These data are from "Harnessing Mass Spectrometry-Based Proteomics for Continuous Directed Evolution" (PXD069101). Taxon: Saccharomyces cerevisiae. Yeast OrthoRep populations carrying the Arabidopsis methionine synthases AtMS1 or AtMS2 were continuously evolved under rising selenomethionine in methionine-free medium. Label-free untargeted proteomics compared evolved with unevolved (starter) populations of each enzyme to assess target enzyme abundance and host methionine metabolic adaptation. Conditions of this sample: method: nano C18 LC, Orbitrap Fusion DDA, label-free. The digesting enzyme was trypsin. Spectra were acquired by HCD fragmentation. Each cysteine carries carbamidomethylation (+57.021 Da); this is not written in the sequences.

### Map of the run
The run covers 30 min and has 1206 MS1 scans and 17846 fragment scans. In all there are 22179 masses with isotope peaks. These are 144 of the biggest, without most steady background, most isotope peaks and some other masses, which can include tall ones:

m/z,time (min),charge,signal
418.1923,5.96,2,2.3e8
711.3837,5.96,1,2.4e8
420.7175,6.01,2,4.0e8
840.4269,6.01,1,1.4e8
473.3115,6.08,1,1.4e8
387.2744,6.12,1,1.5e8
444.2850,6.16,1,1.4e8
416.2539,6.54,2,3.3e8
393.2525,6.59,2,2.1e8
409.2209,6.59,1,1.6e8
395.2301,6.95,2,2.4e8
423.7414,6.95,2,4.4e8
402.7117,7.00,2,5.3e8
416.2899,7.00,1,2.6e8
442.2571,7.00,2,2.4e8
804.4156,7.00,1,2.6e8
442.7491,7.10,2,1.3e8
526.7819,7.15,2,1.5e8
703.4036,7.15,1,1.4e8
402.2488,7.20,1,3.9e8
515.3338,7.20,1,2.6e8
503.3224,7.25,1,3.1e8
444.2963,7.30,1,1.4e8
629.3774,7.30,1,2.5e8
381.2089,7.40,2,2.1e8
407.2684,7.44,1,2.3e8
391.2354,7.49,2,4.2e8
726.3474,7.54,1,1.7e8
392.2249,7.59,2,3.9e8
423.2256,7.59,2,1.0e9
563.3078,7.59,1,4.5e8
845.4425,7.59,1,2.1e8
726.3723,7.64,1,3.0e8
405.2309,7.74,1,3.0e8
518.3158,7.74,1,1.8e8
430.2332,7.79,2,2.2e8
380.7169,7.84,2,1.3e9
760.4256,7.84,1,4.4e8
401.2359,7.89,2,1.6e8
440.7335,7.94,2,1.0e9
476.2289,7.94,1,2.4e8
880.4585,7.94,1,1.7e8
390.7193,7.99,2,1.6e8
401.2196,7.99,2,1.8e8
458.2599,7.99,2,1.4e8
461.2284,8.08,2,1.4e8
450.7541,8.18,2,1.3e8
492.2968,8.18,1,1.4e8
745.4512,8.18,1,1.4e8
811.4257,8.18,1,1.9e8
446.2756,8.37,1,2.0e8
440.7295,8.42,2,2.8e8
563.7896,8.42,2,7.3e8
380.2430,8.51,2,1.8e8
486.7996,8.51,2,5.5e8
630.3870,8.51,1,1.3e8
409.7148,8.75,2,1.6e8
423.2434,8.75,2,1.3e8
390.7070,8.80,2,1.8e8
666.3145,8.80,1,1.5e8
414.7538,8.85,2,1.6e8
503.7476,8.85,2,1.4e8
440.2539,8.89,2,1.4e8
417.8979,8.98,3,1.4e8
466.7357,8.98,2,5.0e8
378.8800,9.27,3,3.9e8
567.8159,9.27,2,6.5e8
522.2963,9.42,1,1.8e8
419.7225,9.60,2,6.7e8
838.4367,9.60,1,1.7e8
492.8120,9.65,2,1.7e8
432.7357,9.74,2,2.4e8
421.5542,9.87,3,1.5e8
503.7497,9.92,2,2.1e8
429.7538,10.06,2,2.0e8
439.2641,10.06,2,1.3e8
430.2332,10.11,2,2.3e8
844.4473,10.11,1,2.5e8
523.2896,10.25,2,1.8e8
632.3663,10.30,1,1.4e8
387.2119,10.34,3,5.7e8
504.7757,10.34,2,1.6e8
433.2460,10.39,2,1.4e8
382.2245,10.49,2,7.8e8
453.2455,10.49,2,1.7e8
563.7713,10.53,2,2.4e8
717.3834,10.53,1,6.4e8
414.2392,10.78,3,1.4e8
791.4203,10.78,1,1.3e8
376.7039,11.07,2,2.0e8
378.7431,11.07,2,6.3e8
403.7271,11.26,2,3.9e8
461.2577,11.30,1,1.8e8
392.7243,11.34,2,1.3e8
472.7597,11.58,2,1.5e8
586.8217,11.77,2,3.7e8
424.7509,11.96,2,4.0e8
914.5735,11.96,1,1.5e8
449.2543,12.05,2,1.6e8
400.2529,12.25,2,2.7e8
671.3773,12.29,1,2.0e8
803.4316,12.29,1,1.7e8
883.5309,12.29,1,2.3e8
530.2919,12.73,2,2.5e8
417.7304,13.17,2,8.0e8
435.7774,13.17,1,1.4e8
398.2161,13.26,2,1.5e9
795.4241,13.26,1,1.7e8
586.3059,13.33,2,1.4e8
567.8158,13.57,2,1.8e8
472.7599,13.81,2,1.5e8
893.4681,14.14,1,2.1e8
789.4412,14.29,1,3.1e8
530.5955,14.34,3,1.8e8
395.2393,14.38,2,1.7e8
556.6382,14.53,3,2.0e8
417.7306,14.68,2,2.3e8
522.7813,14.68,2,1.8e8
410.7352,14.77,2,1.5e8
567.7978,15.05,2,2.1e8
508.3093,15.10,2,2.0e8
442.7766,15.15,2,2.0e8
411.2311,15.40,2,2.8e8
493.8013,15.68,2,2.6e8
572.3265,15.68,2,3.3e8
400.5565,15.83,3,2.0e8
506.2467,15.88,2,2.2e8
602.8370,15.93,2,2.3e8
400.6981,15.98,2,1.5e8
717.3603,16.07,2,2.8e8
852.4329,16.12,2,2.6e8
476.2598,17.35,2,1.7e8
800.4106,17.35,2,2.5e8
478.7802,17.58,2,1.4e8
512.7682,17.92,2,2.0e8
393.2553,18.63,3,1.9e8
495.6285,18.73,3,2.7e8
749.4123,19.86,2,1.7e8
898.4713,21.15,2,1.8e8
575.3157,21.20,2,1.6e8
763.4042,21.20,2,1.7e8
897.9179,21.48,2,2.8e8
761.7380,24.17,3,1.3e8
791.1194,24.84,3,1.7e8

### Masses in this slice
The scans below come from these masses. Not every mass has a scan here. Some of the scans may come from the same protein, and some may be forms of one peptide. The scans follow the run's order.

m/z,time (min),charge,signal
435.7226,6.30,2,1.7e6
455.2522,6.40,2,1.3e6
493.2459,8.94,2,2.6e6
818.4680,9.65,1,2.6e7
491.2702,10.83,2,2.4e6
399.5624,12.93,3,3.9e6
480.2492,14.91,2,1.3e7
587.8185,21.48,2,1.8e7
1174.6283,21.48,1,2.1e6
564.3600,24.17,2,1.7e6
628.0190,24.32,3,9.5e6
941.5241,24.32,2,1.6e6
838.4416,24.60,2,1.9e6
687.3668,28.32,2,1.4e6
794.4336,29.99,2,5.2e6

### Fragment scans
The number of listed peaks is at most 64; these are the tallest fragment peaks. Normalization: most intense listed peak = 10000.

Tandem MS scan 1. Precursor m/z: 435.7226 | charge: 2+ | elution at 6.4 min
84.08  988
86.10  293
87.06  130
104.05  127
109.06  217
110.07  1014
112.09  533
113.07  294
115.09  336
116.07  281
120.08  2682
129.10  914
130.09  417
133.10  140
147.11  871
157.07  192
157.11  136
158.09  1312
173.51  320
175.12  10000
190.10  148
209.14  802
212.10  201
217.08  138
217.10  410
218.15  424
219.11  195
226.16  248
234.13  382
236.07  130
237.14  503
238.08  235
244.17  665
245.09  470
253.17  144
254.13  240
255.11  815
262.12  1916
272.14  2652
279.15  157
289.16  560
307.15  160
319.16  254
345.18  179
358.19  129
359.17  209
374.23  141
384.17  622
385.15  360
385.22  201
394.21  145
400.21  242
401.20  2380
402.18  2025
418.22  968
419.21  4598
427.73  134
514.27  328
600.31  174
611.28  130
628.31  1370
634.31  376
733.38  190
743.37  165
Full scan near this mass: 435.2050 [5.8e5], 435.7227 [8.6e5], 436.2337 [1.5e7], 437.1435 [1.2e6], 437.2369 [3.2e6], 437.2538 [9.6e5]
Peak annotations: y1 +K at 147.11, y3 +GD at 319.16, y6 +SEV at 634.31, y7 +V at 733.38, b2 +HV at 237.14, y1-H2O at 129.10, y1-NH3 at 130.09, y7-H2O++ at 358.19, a2 at 209.14, K-NH3 immonium at 84.08, H immonium at 110.07
Peptide matches:
1) HVSEVGDK - very strong
Protein: Serine palmitoyltransferase 2 (LCB2, P40970)

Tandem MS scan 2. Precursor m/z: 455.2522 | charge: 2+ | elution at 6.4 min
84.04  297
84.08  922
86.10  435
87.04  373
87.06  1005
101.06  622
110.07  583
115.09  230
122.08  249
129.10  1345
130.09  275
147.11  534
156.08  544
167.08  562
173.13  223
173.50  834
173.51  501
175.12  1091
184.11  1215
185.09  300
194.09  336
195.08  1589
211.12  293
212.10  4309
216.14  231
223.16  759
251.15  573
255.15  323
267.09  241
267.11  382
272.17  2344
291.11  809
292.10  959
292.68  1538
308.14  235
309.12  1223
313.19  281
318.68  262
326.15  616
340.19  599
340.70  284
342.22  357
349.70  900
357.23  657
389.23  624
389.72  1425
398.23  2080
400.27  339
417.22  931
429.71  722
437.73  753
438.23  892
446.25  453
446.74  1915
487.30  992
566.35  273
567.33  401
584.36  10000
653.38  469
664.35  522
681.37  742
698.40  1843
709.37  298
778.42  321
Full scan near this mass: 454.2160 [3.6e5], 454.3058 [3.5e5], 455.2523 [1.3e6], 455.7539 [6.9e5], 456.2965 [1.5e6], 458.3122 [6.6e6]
Peak annotations: y1 +R at 175.12, y2 +P at 272.17, y3 +K at 400.27, y4 +S at 487.30, y5 +P at 584.36, y5++ at 292.68, y6 +N at 698.40, y6++ at 349.70, y7++ +P at 398.23, b2 +NP at 212.10, b3 +N at 326.15, y2-NH3 at 255.15, y5-H2O at 566.35, y5-NH3 at 567.33, y6-NH3 at 681.37, y6-H2O++ at 340.70, y7-NH3 at 778.42, y7-H2O++ at 389.23, y7-NH3++ at 389.72, b2-H2O at 194.09, b2-NH3 at 195.08, b3-H2O at 308.14, b3-NH3 at 309.12, a1 at 87.06, a2 at 184.11, precursor-H2O++ at 446.25, precursor-NH3++ at 446.74, int PS-H2O at 167.08, int PS at 185.09, int SK at 216.14, int PSK at 313.19, K-NH3 immonium at 84.08
Peptide matches:
1) NPNPSKPR - very strong
Protein: Branched-chain-amino-acid aminotransferase, mitochondrial (BAT1, P38891)

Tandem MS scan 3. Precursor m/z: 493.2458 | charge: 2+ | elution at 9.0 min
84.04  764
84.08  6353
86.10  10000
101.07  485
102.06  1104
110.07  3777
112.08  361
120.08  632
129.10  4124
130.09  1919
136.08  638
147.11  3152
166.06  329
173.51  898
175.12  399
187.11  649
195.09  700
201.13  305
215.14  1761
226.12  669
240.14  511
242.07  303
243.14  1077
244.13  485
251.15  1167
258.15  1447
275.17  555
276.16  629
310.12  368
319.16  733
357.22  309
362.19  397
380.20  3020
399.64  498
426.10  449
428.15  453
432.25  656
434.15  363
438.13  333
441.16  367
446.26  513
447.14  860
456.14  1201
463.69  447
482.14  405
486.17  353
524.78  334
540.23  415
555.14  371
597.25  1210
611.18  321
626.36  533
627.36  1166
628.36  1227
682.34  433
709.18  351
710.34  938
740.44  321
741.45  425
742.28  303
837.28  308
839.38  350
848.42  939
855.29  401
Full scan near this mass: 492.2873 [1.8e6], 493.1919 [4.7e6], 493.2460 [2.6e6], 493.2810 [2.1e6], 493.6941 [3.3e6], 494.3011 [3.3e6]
Peak annotations: y1 +K at 147.11, y2 +E at 276.16, y4 +GL at 446.26, y8 at 848.42, b2 +HG at 195.09, b3 +D at 310.12, b4 +M at 441.16, b5 +V at 540.23, b6 +G at 597.25, b7 +L at 710.34, b8 +E at 839.38, y1-H2O at 129.10, y1-NH3 at 130.09, y2-H2O at 258.15, a7 at 682.34, E-H2O immonium at 84.04, K-NH3 immonium at 84.08, L/I immonium at 86.10, E immonium at 102.06, H immonium at 110.07
Peptide matches:
1) HGDMVGLEK - very strong
Protein: Serine palmitoyltransferase 2 (LCB2, P40970)

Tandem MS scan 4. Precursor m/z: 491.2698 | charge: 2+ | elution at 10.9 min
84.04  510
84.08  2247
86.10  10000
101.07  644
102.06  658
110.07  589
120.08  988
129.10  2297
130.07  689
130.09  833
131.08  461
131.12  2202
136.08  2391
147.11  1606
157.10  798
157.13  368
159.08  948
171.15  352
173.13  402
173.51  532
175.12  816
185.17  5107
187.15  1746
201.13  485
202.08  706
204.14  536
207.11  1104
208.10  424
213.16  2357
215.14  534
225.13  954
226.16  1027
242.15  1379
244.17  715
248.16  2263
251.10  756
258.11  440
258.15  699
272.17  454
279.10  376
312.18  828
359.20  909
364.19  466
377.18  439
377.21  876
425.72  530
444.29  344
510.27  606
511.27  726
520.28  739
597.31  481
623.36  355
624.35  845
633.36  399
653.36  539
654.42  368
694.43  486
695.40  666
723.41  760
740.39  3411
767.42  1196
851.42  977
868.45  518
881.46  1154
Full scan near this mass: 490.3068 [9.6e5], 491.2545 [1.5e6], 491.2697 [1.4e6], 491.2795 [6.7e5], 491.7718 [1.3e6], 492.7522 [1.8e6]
Peak annotations: y1 +K at 147.11, y2 +T at 248.16, y3 +E at 377.21, y5 +YI at 653.36, y6 +S at 740.39, y7 +Q at 868.45, b2 +LQ at 242.15, y1-H2O at 129.10, y1-NH3 at 130.09, y3-H2O at 359.20, y7-NH3 at 851.42, y7-H2O++ at 425.72, b2-NH3 at 225.13, int SYI at 364.19, E-H2O immonium at 84.04, K-NH3 immonium at 84.08, L/I immonium at 86.10, Q immonium at 101.07, E immonium at 102.06, Y immonium at 136.08
Peptide matches:
1) LQSYIETK - very strong
Protein: Acetylornithine aminotransferase, mitochondrial (ARG8, P18544)

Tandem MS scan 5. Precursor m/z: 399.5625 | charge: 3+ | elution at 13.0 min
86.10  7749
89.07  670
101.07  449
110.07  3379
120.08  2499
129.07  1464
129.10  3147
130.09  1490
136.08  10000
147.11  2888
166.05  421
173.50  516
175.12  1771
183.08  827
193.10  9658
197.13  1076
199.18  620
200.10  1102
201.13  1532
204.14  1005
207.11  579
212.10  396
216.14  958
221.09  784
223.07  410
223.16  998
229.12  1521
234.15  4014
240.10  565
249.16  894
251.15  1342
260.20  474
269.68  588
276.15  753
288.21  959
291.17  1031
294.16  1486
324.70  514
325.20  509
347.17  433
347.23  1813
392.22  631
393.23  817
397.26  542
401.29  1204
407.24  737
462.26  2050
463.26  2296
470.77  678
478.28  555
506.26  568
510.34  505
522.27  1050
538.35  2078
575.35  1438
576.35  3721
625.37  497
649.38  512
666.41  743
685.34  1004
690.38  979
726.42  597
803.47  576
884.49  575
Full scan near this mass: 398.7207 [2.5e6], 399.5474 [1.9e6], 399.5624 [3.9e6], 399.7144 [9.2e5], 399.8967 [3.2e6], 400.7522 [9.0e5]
Peak annotations: y1 +K at 147.11, y2 +I at 260.20, y3 +H at 397.26, y4 +L at 510.34, y5 +D at 625.37, y6 +T at 726.42, y8 +GT at 884.49, b2 +AQ at 200.10, y1-H2O at 129.10, y1-NH3 at 130.09, b2-NH3 at 183.08, L/I immonium at 86.10, Q immonium at 101.07, H immonium at 110.07
Peptide matches:
1) AQIGTTDLHIK - very strong
Protein: Serine palmitoyltransferase 2 (LCB2, P40970)

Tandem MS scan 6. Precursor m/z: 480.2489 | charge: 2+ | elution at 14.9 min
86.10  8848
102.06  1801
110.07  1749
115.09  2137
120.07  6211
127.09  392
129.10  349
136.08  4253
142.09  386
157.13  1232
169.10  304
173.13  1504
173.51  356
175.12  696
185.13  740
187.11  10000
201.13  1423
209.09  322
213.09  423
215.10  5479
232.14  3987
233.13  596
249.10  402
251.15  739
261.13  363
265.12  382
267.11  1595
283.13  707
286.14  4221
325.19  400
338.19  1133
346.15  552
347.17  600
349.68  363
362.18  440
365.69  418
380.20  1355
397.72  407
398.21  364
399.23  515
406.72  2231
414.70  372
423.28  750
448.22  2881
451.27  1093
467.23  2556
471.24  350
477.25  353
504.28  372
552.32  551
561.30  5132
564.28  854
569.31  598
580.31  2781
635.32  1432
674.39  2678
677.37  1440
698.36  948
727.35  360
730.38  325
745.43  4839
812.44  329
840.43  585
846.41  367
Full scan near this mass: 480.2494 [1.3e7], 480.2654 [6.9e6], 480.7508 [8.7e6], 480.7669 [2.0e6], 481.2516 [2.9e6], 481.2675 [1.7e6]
Peak annotations: y1 +T at 120.07, y2 +Y at 283.13, y7 at 846.41, b2 +LS at 201.13, b4 +LH at 451.27, b5 +E at 580.31, b6 +P at 677.37, b7 +Y at 840.43, y1-H2O at 102.06, y2-H2O at 265.12, y3-H2O at 362.18, y7-H2O++ at 414.70, a2 at 173.13, a4 at 423.28, a5 at 552.32, a7 at 812.44, precursor-H2O++ at 471.24, int SLH at 338.19, int LHE at 380.20, int SLHE at 467.23, int LHEP at 477.25, L/I immonium at 86.10, H immonium at 110.07, Y immonium at 136.08
Peptide matches:
1) LSLHEPYT - very strong
Protein: Plasma membrane ATPase 1 (PMA1, P05030) (or a close relative)

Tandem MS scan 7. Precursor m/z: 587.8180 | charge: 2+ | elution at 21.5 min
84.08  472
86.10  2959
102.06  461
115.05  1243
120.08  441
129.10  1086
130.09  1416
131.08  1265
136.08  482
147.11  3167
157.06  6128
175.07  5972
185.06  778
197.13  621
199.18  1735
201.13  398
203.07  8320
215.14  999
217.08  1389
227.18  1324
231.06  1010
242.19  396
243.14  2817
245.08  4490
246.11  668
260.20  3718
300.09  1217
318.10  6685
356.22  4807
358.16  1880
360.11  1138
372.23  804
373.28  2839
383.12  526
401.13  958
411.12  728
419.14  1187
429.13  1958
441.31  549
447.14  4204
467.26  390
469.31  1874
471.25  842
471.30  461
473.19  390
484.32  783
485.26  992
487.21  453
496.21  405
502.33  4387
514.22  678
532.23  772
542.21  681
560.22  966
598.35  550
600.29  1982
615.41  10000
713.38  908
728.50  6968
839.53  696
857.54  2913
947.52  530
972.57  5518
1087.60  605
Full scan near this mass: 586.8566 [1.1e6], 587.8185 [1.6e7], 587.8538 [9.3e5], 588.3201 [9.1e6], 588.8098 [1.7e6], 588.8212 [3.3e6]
Peak annotations: y1 +K at 147.11, y2 +I at 260.20, y3 +I at 373.28, y4 +E at 502.33, y5 +I at 615.41, y6 +I at 728.50, y7 +E at 857.54, y8 +D at 972.57, y9 +D at 1087.60, b2 +SD at 203.07, b3 +D at 318.10, b4 +E at 447.14, b5 +I at 560.22, y1-H2O at 129.10, y1-NH3 at 130.09, y2-H2O at 242.19, y4-H2O at 484.32, y7-H2O at 839.53, b2-H2O at 185.06, b3-H2O at 300.09, b4-H2O at 429.13, b5-H2O at 542.21, a2 at 175.07, a4 at 419.14, a5 at 532.23, int II-CO at 199.18, int EI-CO at 215.14, int DE-CO at 217.08, int II at 227.18, int DD at 231.06, int EI at 243.14, int DE at 245.08, int EII at 356.22, int DEI at 358.16, int DDE at 360.11, int IIEI at 469.31, int DEII at 471.25, int DDEI at 473.19, int EIIE at 485.26, K-NH3 immonium at 84.08, L/I immonium at 86.10, E immonium at 102.06
Peptide matches:
1) SDDEIIEIIK - very strong
Protein: S-adenosylmethionine synthase 2 (SAM2, P19358)

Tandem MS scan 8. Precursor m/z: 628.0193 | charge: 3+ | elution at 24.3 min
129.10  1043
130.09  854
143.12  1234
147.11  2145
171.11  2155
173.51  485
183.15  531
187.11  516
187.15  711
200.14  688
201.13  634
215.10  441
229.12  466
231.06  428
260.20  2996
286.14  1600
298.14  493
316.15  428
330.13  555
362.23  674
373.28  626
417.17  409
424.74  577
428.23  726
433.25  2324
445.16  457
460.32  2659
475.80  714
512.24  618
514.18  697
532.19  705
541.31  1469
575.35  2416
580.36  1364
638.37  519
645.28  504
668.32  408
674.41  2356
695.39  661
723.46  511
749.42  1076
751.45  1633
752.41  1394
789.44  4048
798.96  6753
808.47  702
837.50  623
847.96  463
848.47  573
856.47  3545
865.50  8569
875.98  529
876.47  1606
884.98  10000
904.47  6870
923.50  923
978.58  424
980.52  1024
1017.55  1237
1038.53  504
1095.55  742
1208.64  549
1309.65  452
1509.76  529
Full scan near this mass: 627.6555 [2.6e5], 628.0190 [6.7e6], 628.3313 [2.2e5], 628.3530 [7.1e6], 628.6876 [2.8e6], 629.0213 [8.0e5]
Peak annotations: y1 +K at 147.11, y2 +I at 260.20, y3 +I at 373.28, y3++ at 187.15, y4 +S at 460.32, y5 +D at 575.35, y6 +V at 674.41, y7 +D at 789.44, y8 +D at 904.47, y9 +I at 1017.55, y13++ at 749.42, y14++ +V at 798.96, y15++ +D at 856.47, y16++ +G at 884.98, b2 +LG at 171.11, b3 +D at 286.14, b5 +VR at 541.31, b6 +P at 638.37, b7 +L at 751.45, b8 +N at 865.50, b8++ at 433.25, b9 +I at 978.58, b11 +DD at 1208.64, b14 +VDS at 1509.76, y1-H2O at 129.10, y1-NH3 at 130.09, y15-NH3++ at 847.96, y16-H2O++ at 875.98, y16-NH3++ at 876.47, b8-NH3 at 848.47, b8-NH3++ at 424.74, a2 at 143.12, a7 at 723.46, a8 at 837.50, int DV-CO at 187.11, int SI at 201.13, int DV at 215.10, int ID at 229.12, int DD at 231.06, int DSI-H2O at 298.14, int DSI at 316.15, int DDV at 330.13, int DVDS at 417.17, int GDVR at 428.23, int DDVD at 445.16
Peptide matches:
1) LGDVRPLNIDDVDSIIK - very strong
Protein: Homocitrate synthase, mitochondrial (LYS21, Q12122)

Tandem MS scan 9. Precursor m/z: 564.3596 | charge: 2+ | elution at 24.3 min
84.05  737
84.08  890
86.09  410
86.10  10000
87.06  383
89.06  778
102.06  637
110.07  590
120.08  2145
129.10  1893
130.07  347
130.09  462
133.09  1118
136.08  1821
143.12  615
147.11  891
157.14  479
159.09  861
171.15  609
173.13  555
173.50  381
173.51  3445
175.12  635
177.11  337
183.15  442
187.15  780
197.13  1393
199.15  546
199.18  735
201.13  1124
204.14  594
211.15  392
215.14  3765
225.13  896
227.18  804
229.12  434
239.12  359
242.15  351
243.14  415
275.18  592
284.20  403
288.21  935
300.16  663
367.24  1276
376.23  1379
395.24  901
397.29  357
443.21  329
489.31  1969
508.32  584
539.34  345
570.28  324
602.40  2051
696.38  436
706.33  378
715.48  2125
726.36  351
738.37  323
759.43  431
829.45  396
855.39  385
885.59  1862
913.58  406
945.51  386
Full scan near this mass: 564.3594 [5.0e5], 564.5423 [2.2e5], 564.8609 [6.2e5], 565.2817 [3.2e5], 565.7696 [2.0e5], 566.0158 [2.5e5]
Peak annotations: y1 +K at 147.11, y2 +G at 204.14, y3 +A at 275.18, y4 +T at 376.23, y5 +I at 489.31, y6 +I at 602.40, y7 +L at 715.48, y9 +GL at 885.59, b2 +EL at 243.14, b3 +G at 300.16, y1-H2O at 129.10, y1-NH3 at 130.09, b2-H2O at 225.13, b4-H2O at 395.24, b5-H2O at 508.32, a1 at 102.06, a2 at 215.14, int LL-CO at 199.18, int LL at 227.18, int LGL at 284.20, int LGLL at 397.29, E-H2O immonium at 84.05, K-NH3 immonium at 84.08, L/I immonium at 86.10
Peptide matches:
1) ELGLLIITAGK - very strong
Protein: Acetylornithine aminotransferase, mitochondrial (ARG8, P18544)

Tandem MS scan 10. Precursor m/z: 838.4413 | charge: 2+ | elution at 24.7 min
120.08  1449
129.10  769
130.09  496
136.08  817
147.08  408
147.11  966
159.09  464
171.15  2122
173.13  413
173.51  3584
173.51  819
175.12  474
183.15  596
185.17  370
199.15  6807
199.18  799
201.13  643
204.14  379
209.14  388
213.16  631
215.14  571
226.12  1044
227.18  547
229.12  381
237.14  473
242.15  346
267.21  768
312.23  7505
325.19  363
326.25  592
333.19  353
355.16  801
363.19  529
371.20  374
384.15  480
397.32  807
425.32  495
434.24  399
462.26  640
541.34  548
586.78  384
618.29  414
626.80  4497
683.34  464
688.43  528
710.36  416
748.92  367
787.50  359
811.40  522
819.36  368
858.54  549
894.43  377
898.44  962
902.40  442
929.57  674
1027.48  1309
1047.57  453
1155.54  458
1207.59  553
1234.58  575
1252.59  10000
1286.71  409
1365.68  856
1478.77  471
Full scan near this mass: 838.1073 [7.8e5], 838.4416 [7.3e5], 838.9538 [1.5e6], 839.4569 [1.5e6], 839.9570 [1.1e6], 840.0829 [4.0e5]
Peak annotations: y1 +R at 175.12, y9 at 1047.57, y10 +C at 1207.59
Peptide matches:
1) LANGICNNLLTSVMR - weak
Protein: Coenzyme A biosynthesis protein 3 (CAB3, P36076), if the peptide is right

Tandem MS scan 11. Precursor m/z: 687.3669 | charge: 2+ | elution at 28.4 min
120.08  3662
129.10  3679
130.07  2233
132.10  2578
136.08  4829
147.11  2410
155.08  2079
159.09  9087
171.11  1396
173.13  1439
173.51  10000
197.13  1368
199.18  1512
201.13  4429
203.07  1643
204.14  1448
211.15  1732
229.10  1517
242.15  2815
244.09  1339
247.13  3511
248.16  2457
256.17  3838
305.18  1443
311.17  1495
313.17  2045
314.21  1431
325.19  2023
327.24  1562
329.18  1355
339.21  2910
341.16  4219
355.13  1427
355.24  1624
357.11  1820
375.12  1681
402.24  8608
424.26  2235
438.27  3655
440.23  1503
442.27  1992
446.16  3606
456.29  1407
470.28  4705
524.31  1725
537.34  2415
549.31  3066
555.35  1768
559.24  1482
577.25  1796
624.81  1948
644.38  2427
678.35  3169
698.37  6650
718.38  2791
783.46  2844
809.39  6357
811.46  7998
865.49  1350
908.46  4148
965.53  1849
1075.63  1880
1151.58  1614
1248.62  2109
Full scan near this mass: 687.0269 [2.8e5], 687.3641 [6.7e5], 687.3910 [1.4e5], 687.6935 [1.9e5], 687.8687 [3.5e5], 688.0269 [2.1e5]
Peak annotations: y1 +I at 132.10, y2 +D at 247.13, y6 at 577.25, b3 +VGV at 256.17, b4 +V at 355.24, b5 +S at 442.27, b6 +I at 555.35, y6-H2O at 559.24, b5-H2O at 424.26, b6-H2O at 537.34, a2 at 129.10, a4 at 327.24
Peptide matches:
1) VGVVSILEAGDSDI - very strong
Protein: Large ribosomal subunit protein eL30 (RPL30, P14120)

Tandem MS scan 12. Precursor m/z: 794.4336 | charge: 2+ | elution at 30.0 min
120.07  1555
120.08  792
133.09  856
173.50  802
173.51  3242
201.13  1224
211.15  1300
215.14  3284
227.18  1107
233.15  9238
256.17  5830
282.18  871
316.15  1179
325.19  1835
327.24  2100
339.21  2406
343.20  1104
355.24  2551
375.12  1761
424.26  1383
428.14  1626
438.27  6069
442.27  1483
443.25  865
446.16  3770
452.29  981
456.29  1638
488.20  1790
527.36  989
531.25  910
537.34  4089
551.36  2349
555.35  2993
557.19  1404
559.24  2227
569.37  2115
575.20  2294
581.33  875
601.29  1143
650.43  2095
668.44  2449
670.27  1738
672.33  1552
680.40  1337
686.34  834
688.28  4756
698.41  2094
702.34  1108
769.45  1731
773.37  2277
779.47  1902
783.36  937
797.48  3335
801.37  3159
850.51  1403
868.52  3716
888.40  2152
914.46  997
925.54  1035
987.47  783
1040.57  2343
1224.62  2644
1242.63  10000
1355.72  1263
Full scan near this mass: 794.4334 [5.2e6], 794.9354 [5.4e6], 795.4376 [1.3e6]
Against scan 11, the neutral mass is about 214.13 Da heavier. Recurring here: that scan's b3, b4, b5 and b6.
Peak annotations: y1 +T at 120.07, y2 +L at 233.15, b3 +VGV at 256.17, b4 +V at 355.24, b5 +S at 442.27, b6 +I at 555.35, b7 +L at 668.44, b8 +E at 797.48, b9 +A at 868.52, b10 +G at 925.54, b11 +D at 1040.57, b13 +SD at 1242.63, b14 +I at 1355.72, y2-H2O at 215.14, y4-H2O at 443.25, y7-H2O at 702.34, y8-H2O at 773.37, b5-H2O at 424.26, b6-H2O at 537.34, b7-H2O at 650.43, b8-H2O at 779.47, b9-H2O at 850.51, b13-H2O at 1224.62, a4 at 327.24, a6 at 527.36, int SI at 201.13, int IL at 227.18, int SDI at 316.15, int GVVS at 343.20, int GDSD at 375.12
Peptide matches:
1) VGVVSILEAGDSDILT - very strong
Protein: Large ribosomal subunit protein eL30 (RPL30, P14120)

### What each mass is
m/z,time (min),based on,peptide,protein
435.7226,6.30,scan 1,HVSEVGDK,LCB2
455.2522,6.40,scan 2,NPNPSKPR,BAT1
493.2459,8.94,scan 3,HGDMVGLEK,LCB2
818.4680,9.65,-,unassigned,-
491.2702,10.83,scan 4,LQSYIETK,ARG8
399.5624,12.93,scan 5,AQIGTTDLHIK,LCB2
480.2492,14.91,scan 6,LSLHEPYT,PMA1 (or a close relative)
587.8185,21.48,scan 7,SDDEIIEIIK,SAM2
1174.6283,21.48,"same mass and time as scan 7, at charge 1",SDDEIIEIIK,SAM2
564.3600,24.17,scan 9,ELGLLIITAGK,ARG8
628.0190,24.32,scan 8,LGDVRPLNIDDVDSIIK,LYS21
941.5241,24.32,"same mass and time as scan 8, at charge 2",LGDVRPLNIDDVDSIIK,LYS21
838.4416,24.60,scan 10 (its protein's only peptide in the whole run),LANGICNNLLTSVMR (uncertain),"CAB3, if the peptide is right (rests on one peptide)"
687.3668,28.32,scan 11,VGVVSILEAGDSDI,RPL30
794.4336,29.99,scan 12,VGVVSILEAGDSDILT,RPL30

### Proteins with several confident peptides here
- Scans 1, 3 and 5: 3 peptides of Serine palmitoyltransferase 2 (LCB2, P40970). These scans cover residues 195-205, 269-277 and 514-521 of its 561 residues.
- Scans 4 and 9: 2 peptides of Acetylornithine aminotransferase, mitochondrial (ARG8, P18544). These scans cover residues 195-202 and 381-391 of its 423 residues.
- Scans 11 and 12: 2 peptides of Large ribosomal subunit protein eL30 (RPL30, P14120). These scans cover residues 87-102 of its 105 residues.